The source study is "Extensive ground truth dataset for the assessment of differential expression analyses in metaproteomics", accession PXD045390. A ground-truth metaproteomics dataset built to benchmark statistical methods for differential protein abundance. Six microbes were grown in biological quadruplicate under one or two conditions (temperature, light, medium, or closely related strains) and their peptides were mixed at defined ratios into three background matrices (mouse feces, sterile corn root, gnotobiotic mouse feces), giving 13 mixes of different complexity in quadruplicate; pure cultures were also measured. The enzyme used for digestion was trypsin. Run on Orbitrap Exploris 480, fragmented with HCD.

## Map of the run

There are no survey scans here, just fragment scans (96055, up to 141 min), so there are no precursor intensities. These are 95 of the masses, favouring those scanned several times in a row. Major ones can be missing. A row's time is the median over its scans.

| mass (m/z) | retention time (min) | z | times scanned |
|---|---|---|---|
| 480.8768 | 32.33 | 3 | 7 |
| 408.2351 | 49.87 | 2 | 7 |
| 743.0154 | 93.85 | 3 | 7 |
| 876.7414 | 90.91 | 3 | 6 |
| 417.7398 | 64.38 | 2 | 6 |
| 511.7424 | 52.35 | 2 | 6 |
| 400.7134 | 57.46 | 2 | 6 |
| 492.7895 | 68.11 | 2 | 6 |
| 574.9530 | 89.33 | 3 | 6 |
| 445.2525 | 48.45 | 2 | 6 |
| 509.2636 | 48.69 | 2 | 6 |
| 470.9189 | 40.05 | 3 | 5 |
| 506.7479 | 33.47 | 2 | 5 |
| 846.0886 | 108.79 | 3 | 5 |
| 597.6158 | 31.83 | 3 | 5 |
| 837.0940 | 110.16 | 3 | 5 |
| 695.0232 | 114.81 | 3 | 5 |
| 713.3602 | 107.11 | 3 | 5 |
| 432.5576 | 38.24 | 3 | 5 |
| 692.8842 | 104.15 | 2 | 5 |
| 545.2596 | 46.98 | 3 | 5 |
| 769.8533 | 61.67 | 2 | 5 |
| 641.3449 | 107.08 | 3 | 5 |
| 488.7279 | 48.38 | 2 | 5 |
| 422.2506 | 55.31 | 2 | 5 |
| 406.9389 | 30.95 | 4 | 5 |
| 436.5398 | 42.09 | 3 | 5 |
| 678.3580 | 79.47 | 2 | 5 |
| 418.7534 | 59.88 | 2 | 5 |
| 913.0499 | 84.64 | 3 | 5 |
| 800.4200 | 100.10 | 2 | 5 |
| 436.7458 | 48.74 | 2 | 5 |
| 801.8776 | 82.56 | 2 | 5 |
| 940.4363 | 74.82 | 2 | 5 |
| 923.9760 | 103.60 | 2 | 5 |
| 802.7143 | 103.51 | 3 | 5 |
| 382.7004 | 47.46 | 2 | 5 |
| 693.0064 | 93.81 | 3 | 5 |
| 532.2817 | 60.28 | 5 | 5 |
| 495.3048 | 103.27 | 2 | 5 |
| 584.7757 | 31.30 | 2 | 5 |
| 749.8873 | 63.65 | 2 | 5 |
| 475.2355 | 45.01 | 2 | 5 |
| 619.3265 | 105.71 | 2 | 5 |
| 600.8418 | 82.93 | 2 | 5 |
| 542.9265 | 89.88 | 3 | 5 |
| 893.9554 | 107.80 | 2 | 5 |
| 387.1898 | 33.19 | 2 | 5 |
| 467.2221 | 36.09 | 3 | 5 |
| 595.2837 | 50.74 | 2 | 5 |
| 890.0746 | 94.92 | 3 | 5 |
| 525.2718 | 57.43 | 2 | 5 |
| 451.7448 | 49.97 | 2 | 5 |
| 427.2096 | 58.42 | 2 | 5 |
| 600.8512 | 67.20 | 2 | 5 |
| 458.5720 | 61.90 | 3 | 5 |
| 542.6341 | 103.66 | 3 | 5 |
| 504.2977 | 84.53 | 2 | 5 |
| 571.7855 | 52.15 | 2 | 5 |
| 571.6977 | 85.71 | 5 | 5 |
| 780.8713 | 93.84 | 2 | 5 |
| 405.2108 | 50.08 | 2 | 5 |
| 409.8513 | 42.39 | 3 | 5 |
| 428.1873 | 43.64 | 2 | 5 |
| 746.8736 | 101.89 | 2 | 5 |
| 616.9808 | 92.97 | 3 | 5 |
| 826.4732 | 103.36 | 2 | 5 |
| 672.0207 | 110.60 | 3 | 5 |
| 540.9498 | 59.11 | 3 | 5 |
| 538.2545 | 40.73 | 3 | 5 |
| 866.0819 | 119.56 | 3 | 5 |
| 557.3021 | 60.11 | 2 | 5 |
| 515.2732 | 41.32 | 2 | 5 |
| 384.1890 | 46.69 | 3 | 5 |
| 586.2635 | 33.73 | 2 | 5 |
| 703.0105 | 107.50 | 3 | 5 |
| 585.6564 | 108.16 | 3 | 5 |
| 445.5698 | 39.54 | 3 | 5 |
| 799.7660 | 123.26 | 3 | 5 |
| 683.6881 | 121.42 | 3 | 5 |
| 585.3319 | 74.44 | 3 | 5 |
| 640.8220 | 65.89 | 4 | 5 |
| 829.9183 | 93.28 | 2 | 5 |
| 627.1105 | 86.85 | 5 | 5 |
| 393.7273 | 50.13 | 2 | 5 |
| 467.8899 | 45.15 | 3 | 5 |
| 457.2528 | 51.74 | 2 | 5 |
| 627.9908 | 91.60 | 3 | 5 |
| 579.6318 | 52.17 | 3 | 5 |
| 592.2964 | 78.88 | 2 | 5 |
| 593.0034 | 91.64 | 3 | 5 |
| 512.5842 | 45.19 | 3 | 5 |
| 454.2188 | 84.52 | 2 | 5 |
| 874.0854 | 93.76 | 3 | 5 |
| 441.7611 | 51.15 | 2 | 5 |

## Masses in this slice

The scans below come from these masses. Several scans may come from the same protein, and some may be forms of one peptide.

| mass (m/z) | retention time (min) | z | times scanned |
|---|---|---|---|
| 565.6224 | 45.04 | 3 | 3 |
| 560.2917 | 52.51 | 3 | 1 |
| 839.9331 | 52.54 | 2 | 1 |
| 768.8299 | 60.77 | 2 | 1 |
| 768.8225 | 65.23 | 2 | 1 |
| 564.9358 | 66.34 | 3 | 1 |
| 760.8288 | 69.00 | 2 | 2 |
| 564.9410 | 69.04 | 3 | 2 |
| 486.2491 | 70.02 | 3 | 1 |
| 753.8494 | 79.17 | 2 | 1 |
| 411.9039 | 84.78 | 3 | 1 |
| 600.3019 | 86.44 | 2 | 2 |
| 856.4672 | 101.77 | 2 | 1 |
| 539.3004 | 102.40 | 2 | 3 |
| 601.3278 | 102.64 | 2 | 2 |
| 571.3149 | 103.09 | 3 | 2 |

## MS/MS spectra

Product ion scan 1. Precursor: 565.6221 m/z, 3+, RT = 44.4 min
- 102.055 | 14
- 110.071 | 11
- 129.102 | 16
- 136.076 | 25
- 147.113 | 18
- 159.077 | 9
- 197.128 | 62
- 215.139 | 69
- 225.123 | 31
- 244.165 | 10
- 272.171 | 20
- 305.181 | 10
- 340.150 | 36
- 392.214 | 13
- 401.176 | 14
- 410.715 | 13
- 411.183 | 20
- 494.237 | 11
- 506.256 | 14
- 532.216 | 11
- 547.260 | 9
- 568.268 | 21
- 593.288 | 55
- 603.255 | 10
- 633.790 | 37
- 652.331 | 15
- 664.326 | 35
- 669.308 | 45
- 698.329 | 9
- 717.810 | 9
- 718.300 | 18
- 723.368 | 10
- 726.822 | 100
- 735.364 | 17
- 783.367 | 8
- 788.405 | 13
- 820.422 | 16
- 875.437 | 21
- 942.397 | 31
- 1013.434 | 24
Fragment matches:
- y1+, 147.113
- y6+, 652.331
- y7+, 723.368
- y8+, 820.422
- y8++, 410.715
- b8+, 788.405
- b9+, 875.437
- y1-H2O+, 129.102
- Y immonium, 136.076
Interpretation: YTGRPAAASPATGLM(ox)SK
Confidence: 90%
Source protein: 2-oxoglutarate dehydrogenase E1 component (sucA, Q1MAW4, Rhizobium johnstonii)
Probable co-eluting peptide: ELDAMREDAASNSGTK/3 at m/z 565.59, with y3+ 305.181, y4+ 392.214, y5+ 506.256, y6+ 593.288, y7+ 664.326, y8+ 735.364

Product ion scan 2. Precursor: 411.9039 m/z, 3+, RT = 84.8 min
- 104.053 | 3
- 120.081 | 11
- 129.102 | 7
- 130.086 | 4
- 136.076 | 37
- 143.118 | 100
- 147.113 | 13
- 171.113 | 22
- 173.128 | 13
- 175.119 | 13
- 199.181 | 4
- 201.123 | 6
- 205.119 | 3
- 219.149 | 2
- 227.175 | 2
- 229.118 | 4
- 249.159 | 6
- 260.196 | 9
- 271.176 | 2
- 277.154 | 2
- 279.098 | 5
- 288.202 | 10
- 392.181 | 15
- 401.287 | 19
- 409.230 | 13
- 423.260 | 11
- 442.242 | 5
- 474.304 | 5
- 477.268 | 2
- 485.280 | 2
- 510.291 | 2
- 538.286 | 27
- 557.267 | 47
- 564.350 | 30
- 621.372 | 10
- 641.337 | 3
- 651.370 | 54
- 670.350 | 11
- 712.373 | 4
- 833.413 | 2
Fragment matches:
- y1+, 175.119
- y2+, 288.202
- y3+, 401.287
- y4+, 564.350
- b4+, 442.242
- b5+, 557.267
- b6+, 670.350
- b7+, 833.413
- y2-NH3+, 271.176
- internal DIY, 392.181
- Y immonium, 136.076
Interpretation: RGIDDIYLLR
Confidence: 98%
Source protein: 2-oxoglutarate dehydrogenase E1 component (sucA, Q1MAW4, Rhizobium johnstonii)

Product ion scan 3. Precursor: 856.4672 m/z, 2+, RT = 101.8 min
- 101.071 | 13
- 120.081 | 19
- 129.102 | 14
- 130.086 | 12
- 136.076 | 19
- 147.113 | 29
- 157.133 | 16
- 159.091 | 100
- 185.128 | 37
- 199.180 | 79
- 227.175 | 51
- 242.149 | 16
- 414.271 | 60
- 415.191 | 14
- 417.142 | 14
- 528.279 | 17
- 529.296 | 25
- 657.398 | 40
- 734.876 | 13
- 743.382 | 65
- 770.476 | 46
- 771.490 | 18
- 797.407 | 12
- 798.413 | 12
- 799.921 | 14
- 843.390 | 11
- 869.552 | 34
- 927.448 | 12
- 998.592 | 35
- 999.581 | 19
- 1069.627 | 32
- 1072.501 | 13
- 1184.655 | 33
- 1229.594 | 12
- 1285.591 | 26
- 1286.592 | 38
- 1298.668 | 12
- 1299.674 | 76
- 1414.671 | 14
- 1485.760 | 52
Fragment matches:
- y1+, 147.113
- y4+, 414.271
- y5+, 529.296
- y6+, 657.398
- y7+, 770.476
- y8+, 869.552
- y9+, 998.592
- y10+, 1069.627
- y11+, 1184.655
- y12+, 1299.674
- y13+, 1485.760
- y13++, 743.382
- y14++, 799.921
- b2+, 227.175
- b4+, 528.279
- b7+, 843.390
- b11+, 1298.668
- y1-H2O+, 129.102
- y1-NH3+, 130.086
- y13-NH3++, 734.876
- a2+, 199.180
- internal WDD, 417.142
- W immonium, 159.091
Interpretation: LLWDDAEVIKDGPIK
Confidence: 99%
Source protein: 2-oxoglutarate dehydrogenase E1 component (sucA, Q1MAW4, Rhizobium johnstonii)

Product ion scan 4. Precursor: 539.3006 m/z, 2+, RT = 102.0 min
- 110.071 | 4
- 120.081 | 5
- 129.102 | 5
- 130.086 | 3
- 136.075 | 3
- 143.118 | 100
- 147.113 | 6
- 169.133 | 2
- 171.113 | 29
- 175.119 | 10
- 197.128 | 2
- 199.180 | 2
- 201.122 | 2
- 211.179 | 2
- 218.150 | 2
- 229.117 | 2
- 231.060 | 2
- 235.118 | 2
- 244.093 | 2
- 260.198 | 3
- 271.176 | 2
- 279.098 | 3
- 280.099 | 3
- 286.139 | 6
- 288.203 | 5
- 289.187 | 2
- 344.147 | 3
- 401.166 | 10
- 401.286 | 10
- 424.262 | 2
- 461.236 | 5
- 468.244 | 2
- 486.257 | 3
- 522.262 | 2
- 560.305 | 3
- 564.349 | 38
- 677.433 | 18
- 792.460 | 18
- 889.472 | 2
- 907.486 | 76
Against scan 2, this peptide measures about 156.10 Da lighter. Shared peaks include that scan's y1+, y2+, y3+ and y4+. Moved by the same mass: scan 2's b4+ to 286.139 (b3+ here), b5+ to 401.166 (b4+ here).
Fragment matches:
- y1+, 175.119
- y2+, 288.203
- y3+, 401.286
- y4+, 564.349
- y5+, 677.433
- y6+, 792.460
- y7+, 907.486
- b2+, 171.113
- b3+, 286.139
- b4+, 401.166
- y2-NH3+, 271.176
- y7-H2O+, 889.472
- a2+, 143.118
- internal ID-CO, 201.122
- internal ID, 229.117
- internal DD, 231.060
- internal IDD, 344.147
- Y immonium, 136.075
Interpretation: GIDDIYLLR
Confidence: 99%
Source protein: 2-oxoglutarate dehydrogenase E1 component (sucA, Q1MAW4, Rhizobium johnstonii)

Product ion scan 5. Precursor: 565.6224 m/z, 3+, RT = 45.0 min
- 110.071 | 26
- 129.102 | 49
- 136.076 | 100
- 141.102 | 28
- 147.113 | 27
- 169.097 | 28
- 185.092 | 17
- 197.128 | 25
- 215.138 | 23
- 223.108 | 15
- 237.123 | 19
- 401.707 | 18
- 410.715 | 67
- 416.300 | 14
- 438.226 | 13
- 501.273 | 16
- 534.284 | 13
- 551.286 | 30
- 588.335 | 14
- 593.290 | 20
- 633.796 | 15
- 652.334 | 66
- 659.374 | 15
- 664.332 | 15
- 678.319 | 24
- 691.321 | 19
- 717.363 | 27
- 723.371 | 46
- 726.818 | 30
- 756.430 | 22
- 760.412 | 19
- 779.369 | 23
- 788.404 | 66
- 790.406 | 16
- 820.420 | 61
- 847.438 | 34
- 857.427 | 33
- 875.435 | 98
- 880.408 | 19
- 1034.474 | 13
The same precursor as scan 1. Recurring here: that scan's b8+, b9+, y1+, y6+, y7+, y8+ and y8++.
Fragment matches:
- y1+, 147.113
- y5+, 551.286
- y6+, 652.334
- y7+, 723.371
- y8+, 820.420
- y8++, 410.715
- b7+, 717.363
- b8+, 788.404
- b9+, 875.435
- b9++, 438.226
- y1-H2O+, 129.102
- y6-CH4SO+, 588.335
- y7-CH4SO+, 659.374
- y8-CH4SO+, 756.430
- y8-H2O++, 401.707
- b9-H2O+, 857.427
- a2+, 237.123
- a8+, 760.412
- a9+, 847.438
- internal PA-CO, 141.102
- internal PA, 169.097
- internal SP, 185.092
- Y immonium, 136.076
Interpretation: YTGRPAAASPATGLM(ox)SK
Confidence: 90%
Source protein: 2-oxoglutarate dehydrogenase E1 component (sucA, Q1MAW4, Rhizobium johnstonii)

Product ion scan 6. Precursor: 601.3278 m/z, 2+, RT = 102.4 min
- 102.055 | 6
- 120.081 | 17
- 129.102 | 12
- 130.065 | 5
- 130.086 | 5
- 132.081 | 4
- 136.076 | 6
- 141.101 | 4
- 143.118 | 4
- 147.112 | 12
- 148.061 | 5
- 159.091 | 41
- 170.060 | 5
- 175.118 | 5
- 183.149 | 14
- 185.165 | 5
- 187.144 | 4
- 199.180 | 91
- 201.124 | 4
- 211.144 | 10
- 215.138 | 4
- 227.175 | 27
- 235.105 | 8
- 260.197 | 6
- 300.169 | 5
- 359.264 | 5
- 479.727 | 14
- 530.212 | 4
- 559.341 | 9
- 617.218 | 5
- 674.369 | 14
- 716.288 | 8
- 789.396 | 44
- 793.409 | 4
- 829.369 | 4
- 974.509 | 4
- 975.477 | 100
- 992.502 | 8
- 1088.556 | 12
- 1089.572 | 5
Against scan 3, the neutral mass is about 510.28 Da lighter. Shared peaks include that scan's b2+ and y1+. Moved by the same mass: scan 3's y7+ to 260.197 (y2+ here), y8+ to 359.264 (y3+ here), y10+ to 559.341 (y5+ here), y11+ to 674.369 (y6+ here), y12+ to 789.396 (y7+ here).
Fragment matches:
- y1+, 147.112
- y2+, 260.197
- y3+, 359.264
- y5+, 559.341
- y6+, 674.369
- y7+, 789.396
- y8+, 975.477
- y9+, 1088.556
- b2+, 227.175
- y1-H2O+, 129.102
- y1-NH3+, 130.086
- y8-NH3++, 479.727
- a2+, 199.180
- internal LW, 300.169
- E immonium, 102.055
- W immonium, 159.091
Interpretation: LLWDDAEVIK
Confidence: 99%
Source protein: 2-oxoglutarate dehydrogenase E1 component (sucA, Q1MAW4, Rhizobium johnstonii)

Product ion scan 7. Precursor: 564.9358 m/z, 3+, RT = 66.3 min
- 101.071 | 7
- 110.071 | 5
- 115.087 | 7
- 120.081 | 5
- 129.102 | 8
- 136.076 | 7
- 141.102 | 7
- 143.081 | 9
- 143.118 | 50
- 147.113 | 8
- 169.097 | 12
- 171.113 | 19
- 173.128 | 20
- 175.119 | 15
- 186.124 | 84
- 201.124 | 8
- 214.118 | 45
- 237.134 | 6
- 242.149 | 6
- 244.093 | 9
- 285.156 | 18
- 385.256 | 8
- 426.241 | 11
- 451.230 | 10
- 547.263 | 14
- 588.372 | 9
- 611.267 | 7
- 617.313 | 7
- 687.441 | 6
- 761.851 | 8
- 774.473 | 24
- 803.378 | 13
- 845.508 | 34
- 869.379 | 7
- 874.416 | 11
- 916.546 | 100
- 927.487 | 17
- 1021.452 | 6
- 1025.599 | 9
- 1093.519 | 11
Fragment matches:
- y1+, 175.119
- y5+, 617.313
- y7+, 803.378
- y8+, 874.416
- y9+, 1021.452
- y11++, 611.267
- y14++, 761.851
- b2+, 171.113
- a2+, 143.118
- H immonium, 110.071
- F immonium, 120.081
Interpretation: AVSTLAEM(ox)AGESAFHR
Confidence: 90%
Source protein: 2-oxoglutarate dehydrogenase E1 component (sucA, Q1MAW4, Rhizobium johnstonii)
Probable co-eluting peptide: NVAASVIQTVK/2 at m/z 565.33, with y1+ 147.113, b2+ 214.118, b3+ 285.156, y5+ 588.372, y6+ 687.441, y7+ 774.473, y8+ 845.508, y9+ 916.546

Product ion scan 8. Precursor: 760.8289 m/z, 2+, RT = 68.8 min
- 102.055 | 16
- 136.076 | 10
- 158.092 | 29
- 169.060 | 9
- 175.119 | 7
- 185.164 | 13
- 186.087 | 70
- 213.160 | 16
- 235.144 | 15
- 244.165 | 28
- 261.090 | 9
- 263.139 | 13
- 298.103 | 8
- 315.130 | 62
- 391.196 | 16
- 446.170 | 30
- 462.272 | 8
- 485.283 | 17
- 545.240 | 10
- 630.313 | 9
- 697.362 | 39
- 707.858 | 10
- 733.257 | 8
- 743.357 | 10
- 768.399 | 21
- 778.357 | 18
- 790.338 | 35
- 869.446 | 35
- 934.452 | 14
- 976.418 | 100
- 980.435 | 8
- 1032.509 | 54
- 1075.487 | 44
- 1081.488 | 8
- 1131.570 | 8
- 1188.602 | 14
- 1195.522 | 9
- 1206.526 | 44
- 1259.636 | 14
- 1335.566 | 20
Fragment matches:
- y2+, 244.165
- y5+, 630.313
- y6+, 790.338
- y7+, 976.418
- y8+, 1075.487
- y9+, 1206.526
- y10+, 1335.566
- b2+, 186.087
- b3+, 315.130
- b4+, 446.170
- b5+, 545.240
- b2-NH3+, 169.060
- b3-NH3+, 298.103
- a2+, 158.092
- internal EM, 261.090
- E immonium, 102.055
Interpretation: NAEMVWC(cam)QEEPK
Confidence: 99%
Source protein: 2-oxoglutarate dehydrogenase E1 component (sucA, Q1MAW4, Rhizobium johnstonii)
Probable co-eluting peptide: VYAGVYTAPDAPAAR/2 at m/z 761.39, with y1+ 175.119, b2+ 263.139, b4+ 391.196, y5+ 485.283, y7+ 697.362, y8+ 768.399, y9+ 869.446, y10+ 1032.509, y12+ 1188.602, y13+ 1259.636

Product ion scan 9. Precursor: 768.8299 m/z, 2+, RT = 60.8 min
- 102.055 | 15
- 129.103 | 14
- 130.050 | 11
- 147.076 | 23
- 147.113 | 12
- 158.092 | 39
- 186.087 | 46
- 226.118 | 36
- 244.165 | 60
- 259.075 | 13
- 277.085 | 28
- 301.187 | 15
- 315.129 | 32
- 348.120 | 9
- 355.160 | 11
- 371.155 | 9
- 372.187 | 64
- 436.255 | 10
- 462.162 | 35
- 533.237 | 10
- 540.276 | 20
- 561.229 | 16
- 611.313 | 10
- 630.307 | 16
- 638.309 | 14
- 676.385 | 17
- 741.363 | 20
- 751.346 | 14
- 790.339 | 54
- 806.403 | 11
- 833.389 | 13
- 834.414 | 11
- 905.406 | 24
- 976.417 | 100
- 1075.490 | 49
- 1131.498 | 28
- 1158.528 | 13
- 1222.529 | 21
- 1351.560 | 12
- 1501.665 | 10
Against scan 8, this peptide measures about 16.00 Da heavier. Recurring here: scan 8's b2+, b3+, y2+, y5+, y6+, y7+ and y8+. Shifted by that mass: that scan's b4+ to 462.162, b5+ to 561.229, y9+ to 1222.529, y10+ to 1351.560.
Fragment matches:
- y1+, 147.113
- y2+, 244.165
- y5+, 630.307
- y6+, 790.339
- y7+, 976.417
- y8+, 1075.490
- y9+, 1222.529
- y10+, 1351.560
- b2+, 186.087
- b3+, 315.129
- b4+, 462.162
- b5+, 561.229
- y1-H2O+, 129.103
- y9-CH4SO+, 1158.528
- a2+, 158.092
- a5+, 533.237
- internal EM(ox)-H2O, 259.075
- internal EM(ox), 277.085
- internal AEM(ox), 348.120
- E immonium, 102.055
Interpretation: NAEM(ox)VWC(cam)QEEPK
Confidence: 99%
Source protein: 2-oxoglutarate dehydrogenase E1 component (sucA, Q1MAW4, Rhizobium johnstonii)

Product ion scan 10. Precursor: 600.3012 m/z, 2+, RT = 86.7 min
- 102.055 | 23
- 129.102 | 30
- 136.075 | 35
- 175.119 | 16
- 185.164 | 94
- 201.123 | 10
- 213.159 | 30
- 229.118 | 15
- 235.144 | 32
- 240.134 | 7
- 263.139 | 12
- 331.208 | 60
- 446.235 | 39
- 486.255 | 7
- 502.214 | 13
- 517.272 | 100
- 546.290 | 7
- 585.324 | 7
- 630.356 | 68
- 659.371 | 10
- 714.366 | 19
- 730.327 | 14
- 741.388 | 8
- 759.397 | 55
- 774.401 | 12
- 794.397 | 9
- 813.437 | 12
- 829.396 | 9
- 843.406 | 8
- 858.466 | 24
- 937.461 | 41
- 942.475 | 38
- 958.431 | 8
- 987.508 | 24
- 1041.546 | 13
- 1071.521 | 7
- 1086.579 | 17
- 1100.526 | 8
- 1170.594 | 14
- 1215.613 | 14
Fragment matches:
- y1+, 175.119
- y4+, 546.290
- y5+, 659.371
- y6+, 774.401
- y7+, 937.461
- y8+, 1100.526
- b2+, 263.139
- a2+, 235.144
- E immonium, 102.055
- Y immonium, 136.075
Interpretation: VYYDLLEER
Confidence: 99%
Source protein: 2-oxoglutarate dehydrogenase E1 component (sucA, Q1MAW4, Rhizobium johnstonii)
Probable co-eluting peptide: VIDEKEVEVEIADGVR/3 at m/z 600.65, with b2+ 213.159, y3+ 331.208, y4+ 446.235, y5+ 517.272, b5+ 585.324, y6+ 630.356, b6+ 714.366, y7+ 759.397, b7+ 813.437, y8+ 858.466, b8+ 942.475, y9+ 987.508, b9+ 1041.546, y10+ 1086.579, b10+ 1170.594, y11+ 1215.613

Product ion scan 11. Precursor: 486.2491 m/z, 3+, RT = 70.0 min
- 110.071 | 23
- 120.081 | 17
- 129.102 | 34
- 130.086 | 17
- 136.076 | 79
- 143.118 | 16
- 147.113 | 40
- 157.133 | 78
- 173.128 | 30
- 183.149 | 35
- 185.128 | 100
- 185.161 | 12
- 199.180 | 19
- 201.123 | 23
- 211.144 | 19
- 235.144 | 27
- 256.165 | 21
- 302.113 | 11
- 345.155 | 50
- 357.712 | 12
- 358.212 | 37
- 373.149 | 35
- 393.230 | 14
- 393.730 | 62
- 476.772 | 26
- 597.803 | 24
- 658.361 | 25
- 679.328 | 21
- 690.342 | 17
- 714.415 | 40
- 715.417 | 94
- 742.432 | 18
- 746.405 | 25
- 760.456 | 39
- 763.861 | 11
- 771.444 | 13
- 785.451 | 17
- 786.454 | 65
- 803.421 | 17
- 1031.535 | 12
Fragment matches:
- y1+, 147.113
- y5+, 690.342
- y6+, 803.421
- y8+, 1031.535
- y9++, 597.803
- y10++, 679.328
- y1-H2O+, 129.102
- y1-NH3+, 130.086
- a2+, 235.144
- Y immonium, 136.076
Interpretation: VYYDLLEEREK
Confidence: 99%
Source protein: 2-oxoglutarate dehydrogenase E1 component (sucA, Q1MAW4, Rhizobium johnstonii)

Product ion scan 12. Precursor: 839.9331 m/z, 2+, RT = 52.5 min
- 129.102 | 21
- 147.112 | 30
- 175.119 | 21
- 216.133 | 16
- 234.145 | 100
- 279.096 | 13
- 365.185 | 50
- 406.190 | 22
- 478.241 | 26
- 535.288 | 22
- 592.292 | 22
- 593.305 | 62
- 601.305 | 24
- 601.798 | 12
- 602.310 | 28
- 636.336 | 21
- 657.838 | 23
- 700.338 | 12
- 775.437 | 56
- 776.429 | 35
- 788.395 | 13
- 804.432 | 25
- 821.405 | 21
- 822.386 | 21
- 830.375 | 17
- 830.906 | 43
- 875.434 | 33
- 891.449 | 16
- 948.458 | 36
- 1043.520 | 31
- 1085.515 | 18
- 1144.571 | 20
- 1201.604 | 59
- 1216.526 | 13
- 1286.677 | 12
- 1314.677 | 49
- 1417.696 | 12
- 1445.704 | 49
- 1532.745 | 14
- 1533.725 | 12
Against scan 1, the neutral mass is about 15.99 Da lighter. Recurring here: scan 1's b8+, b9+ and y1+. Shifted by that mass: scan 1's y6+ to 636.336, y8+ to 804.432.
Fragment matches:
- y1+, 147.112
- y2+, 234.145
- y3+, 365.185
- y5+, 535.288
- y6+, 636.336
- y8+, 804.432
- y9+, 891.449
- b4+, 478.241
- b8+, 788.395
- b9+, 875.434
- b11+, 1043.520
- b12+, 1144.571
- b13+, 1201.604
- b13++, 601.305
- b14+, 1314.677
- b14++, 657.838
- b15+, 1445.704
- b16+, 1532.745
- y1-H2O+, 129.102
- y2-H2O+, 216.133
- b7-NH3+, 700.338
- b13-H2O++, 592.292
- a14+, 1286.677
Interpretation: YTGRPAAASPATGLMSK
Confidence: 99%
Source protein: 2-oxoglutarate dehydrogenase E1 component (sucA, Q1MAW4, Rhizobium johnstonii)

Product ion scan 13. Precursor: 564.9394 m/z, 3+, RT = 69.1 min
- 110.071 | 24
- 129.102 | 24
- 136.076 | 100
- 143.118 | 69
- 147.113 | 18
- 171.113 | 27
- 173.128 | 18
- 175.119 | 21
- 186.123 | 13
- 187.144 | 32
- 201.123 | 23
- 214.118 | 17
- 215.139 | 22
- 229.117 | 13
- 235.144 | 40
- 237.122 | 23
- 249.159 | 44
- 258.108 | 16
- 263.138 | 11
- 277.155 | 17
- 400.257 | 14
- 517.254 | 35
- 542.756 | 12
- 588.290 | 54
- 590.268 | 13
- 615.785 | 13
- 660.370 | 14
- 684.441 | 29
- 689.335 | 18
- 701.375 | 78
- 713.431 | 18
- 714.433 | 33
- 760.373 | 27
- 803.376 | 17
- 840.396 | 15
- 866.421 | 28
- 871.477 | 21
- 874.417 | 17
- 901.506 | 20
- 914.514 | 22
Same precursor as scan 7, but 3 min later. Shared peaks include scan 7's b2+, y1+, y7+ and y8+.
Fragment matches:
- y1+, 175.119
- y7+, 803.376
- y8+, 874.417
- b2+, 171.113
- a2+, 143.118
- H immonium, 110.071
Interpretation: AVSTLAEM(ox)AGESAFHR
Confidence: 90%
Source protein: 2-oxoglutarate dehydrogenase E1 component (sucA, Q1MAW4, Rhizobium johnstonii)
Probable co-eluting peptide: VGTGIIAGGPMR/2 at m/z 564.81, with y5+ 517.254, y6+ 588.290, y7+ 701.375, y9+ 871.477

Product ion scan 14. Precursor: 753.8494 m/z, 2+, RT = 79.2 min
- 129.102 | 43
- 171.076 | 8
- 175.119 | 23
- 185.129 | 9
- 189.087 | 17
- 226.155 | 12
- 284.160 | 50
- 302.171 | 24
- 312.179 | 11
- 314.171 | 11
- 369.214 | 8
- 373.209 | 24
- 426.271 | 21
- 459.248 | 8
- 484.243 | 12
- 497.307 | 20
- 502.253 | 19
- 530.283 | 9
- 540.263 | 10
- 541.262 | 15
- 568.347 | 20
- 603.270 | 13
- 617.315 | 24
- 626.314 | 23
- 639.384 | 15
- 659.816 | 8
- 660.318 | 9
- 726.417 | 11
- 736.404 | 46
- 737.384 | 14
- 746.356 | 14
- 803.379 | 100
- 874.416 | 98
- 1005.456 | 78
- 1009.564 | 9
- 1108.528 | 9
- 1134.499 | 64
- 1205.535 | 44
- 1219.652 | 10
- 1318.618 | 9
Compared with scan 7, this peptide measures about 186.10 Da lighter. The peaks in common include scan 7's y1+, y5+, y7+ and y8+.
Fragment matches:
- y1+, 175.119
- y2+, 312.179
- y3+, 459.248
- y4+, 530.283
- y5+, 617.315
- y6+, 746.356
- y7+, 803.379
- y8+, 874.416
- y9+, 1005.456
- y10+, 1134.499
- y11+, 1205.535
- y11++, 603.270
- y12+, 1318.618
- y12++, 659.816
- b2+, 189.087
- b3+, 302.171
- b4+, 373.209
- b5+, 502.253
- b2-H2O+, 171.076
- b3-H2O+, 284.160
- b5-H2O+, 484.243
- internal LA, 185.129
- internal LAE, 314.171
- y12++ isotope, 660.318
Interpretation: STLAEMAGESAFHR
Confidence: 99%
Source protein: 2-oxoglutarate dehydrogenase E1 component (sucA, Q1MAW4, Rhizobium johnstonii)

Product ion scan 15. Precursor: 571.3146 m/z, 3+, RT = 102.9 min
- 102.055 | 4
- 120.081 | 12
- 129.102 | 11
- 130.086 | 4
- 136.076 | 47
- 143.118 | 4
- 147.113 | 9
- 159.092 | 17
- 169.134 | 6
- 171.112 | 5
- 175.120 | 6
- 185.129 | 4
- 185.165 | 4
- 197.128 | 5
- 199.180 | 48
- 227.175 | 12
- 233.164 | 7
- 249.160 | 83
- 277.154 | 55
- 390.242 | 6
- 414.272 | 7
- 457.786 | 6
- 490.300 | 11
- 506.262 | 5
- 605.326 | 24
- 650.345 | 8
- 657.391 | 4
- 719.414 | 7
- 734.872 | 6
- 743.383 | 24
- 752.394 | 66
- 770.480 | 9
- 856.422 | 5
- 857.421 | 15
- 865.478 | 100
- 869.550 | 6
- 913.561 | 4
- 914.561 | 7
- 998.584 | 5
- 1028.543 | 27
Same neutral mass as scan 3, in a different charge state. The peaks in common include scan 3's b2+, y1+, y4+, y6+, y7+, y8+, y9+ and y13++.
Fragment matches:
- y1+, 147.113
- y4+, 414.272
- y6+, 657.391
- y7+, 770.480
- y8+, 869.550
- y9+, 998.584
- y12++, 650.345
- y13++, 743.383
- b2+, 227.175
- y1-H2O+, 129.102
- y1-NH3+, 130.086
- y13-NH3++, 734.872
- a2+, 199.180
- E immonium, 102.055
- W immonium, 159.092
Interpretation: LLWDDAEVIKDGPIK
Confidence: 99%
Source protein: 2-oxoglutarate dehydrogenase E1 component (sucA, Q1MAW4, Rhizobium johnstonii)

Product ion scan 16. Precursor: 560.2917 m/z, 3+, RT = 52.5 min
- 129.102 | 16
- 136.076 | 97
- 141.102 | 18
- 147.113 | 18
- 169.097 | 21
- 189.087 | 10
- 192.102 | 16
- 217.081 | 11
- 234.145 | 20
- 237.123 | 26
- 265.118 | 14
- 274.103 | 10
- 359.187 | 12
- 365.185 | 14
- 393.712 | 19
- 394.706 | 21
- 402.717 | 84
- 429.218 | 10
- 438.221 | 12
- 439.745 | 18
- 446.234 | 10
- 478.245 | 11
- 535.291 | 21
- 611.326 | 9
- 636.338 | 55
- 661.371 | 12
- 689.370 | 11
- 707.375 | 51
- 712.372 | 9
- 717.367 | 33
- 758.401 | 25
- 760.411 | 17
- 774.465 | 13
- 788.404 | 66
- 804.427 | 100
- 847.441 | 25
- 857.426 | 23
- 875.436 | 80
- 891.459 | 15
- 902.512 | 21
The same neutral mass as scan 12, in a different charge state and at about the same time. The peaks in common include that scan's b9+, y1+, y2+, y3+, y5+, y6+, y8+ and y9+.
Fragment matches:
- y1+, 147.113
- y2+, 234.145
- y3+, 365.185
- y5+, 535.291
- y6+, 636.338
- y7+, 707.375
- y8+, 804.427
- y8++, 402.717
- y9+, 891.459
- y9++, 446.234
- y16++, 758.401
- b2+, 265.118
- b4+, 478.245
- b7+, 717.367
- b7++, 359.187
- b8+, 788.404
- b8++, 394.706
- b9+, 875.436
- b9++, 438.221
- y1-H2O+, 129.102
- y7-H2O+, 689.370
- y8-H2O++, 393.712
- b9-H2O+, 857.426
- b9-H2O++, 429.218
- a2+, 237.123
- a8+, 760.411
- a9+, 847.441
- internal PA-CO, 141.102
- internal PA, 169.097
- Y immonium, 136.076
Interpretation: YTGRPAAASPATGLMSK
Confidence: 99%
Source protein: 2-oxoglutarate dehydrogenase E1 component (sucA, Q1MAW4, Rhizobium johnstonii)

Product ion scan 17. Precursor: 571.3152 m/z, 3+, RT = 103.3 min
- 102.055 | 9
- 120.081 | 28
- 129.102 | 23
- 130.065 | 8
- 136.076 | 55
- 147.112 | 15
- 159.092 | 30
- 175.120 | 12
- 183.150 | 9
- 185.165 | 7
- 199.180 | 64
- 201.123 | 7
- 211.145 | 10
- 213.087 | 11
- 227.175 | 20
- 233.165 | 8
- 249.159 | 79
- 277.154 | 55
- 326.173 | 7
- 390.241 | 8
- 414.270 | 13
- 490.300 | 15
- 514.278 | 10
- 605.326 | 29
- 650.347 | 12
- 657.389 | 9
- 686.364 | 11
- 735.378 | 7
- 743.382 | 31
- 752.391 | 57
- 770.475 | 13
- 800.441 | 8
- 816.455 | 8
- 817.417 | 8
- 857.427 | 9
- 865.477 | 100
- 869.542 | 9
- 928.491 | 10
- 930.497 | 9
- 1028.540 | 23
Same precursor as scan 15 and at about the same time. The peaks in common include that scan's b2+, y1+, y4+, y6+, y7+, y8+, y12++ and y13++.
Fragment matches:
- y1+, 147.112
- y4+, 414.270
- y6+, 657.389
- y7+, 770.475
- y8+, 869.542
- y12++, 650.347
- y13++, 743.382
- b2+, 227.175
- y1-H2O+, 129.102
- a2+, 199.180
- E immonium, 102.055
- W immonium, 159.092
Interpretation: LLWDDAEVIKDGPIK
Confidence: 99%
Source protein: 2-oxoglutarate dehydrogenase E1 component (sucA, Q1MAW4, Rhizobium johnstonii)

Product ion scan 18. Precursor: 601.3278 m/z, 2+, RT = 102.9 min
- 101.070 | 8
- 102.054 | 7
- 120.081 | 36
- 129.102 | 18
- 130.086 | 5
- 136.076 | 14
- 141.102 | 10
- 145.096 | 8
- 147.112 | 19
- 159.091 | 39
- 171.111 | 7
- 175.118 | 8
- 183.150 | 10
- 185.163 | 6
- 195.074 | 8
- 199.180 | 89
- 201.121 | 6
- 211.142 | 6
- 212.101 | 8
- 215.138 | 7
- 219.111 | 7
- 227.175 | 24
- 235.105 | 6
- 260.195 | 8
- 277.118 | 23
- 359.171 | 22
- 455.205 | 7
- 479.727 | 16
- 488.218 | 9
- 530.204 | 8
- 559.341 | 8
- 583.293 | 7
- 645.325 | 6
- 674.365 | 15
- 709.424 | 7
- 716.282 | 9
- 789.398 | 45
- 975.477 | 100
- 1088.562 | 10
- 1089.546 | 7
Same precursor as scan 6 and at about the same time. Shared peaks include that scan's b2+, y1+, y2+, y5+, y6+, y7+, y8+ and y9+.
Fragment matches:
- y1+, 147.112
- y2+, 260.195
- y5+, 559.341
- y6+, 674.365
- y7+, 789.398
- y8+, 975.477
- y9+, 1088.562
- b2+, 227.175
- y1-H2O+, 129.102
- y1-NH3+, 130.086
- y8-NH3++, 479.727
- a2+, 199.180
- E immonium, 102.054
- W immonium, 159.091
Interpretation: LLWDDAEVIK
Confidence: 99%
Source protein: 2-oxoglutarate dehydrogenase E1 component (sucA, Q1MAW4, Rhizobium johnstonii)

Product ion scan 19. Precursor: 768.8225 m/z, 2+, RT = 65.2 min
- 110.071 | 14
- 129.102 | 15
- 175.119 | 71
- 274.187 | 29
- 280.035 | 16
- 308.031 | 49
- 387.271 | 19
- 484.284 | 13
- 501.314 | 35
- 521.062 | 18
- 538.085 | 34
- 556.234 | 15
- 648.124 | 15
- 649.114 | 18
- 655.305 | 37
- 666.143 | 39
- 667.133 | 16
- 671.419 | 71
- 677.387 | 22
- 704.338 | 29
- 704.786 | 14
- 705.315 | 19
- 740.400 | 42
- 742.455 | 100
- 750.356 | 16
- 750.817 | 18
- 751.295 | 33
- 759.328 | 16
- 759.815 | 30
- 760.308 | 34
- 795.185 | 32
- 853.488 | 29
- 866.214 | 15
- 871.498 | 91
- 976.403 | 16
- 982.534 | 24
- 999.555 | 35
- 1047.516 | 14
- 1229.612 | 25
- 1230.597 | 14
Fragment matches:
- y7+, 976.403
- y1-H2O+, 129.102
- precursor-H2O++, 759.815
- precursor-NH3++, 760.308
Interpretation: NAEM(ox)VWC(cam)QEEPK
Confidence: 60%
Also possible: none of these 40%
Source protein: 2-oxoglutarate dehydrogenase E1 component (sucA, Q1MAW4, Rhizobium johnstonii), if the peptide is right

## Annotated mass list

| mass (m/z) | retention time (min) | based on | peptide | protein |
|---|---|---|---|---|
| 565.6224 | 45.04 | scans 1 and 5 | YTGRPAAASPATGLM(ox)SK | sucA |
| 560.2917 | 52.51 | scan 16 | YTGRPAAASPATGLMSK | sucA |
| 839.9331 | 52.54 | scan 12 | YTGRPAAASPATGLMSK | sucA |
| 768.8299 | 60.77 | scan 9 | NAEM(ox)VWC(cam)QEEPK | sucA |
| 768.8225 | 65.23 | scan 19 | NAEM(ox)VWC(cam)QEEPK (uncertain) | sucA, if the peptide is right |
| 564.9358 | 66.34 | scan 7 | AVSTLAEM(ox)AGESAFHR | sucA |
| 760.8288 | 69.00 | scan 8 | NAEMVWC(cam)QEEPK | sucA |
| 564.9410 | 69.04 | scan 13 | AVSTLAEM(ox)AGESAFHR | sucA |
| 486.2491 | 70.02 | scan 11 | VYYDLLEEREK | sucA |
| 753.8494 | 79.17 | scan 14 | STLAEMAGESAFHR | sucA |
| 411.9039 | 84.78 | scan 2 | RGIDDIYLLR | sucA |
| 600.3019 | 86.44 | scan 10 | VYYDLLEER | sucA |
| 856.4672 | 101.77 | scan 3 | LLWDDAEVIKDGPIK | sucA |
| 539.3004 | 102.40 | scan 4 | GIDDIYLLR | sucA |
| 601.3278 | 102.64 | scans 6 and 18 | LLWDDAEVIK | sucA |
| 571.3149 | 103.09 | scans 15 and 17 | LLWDDAEVIKDGPIK | sucA |

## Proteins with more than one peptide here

- Scans 1, 2, 3, 4, 5, 6, 7, 8, 9, 10, 11, 12, 13, 14, 15, 16, 17 and 18: 10 peptides of 2-oxoglutarate dehydrogenase E1 component (sucA, Q1MAW4, Rhizobium johnstonii). These scans cover residues 869-899, 916-936, 957-968 and 996-1012 of its 1027 residues. Scan 19 may belong here too.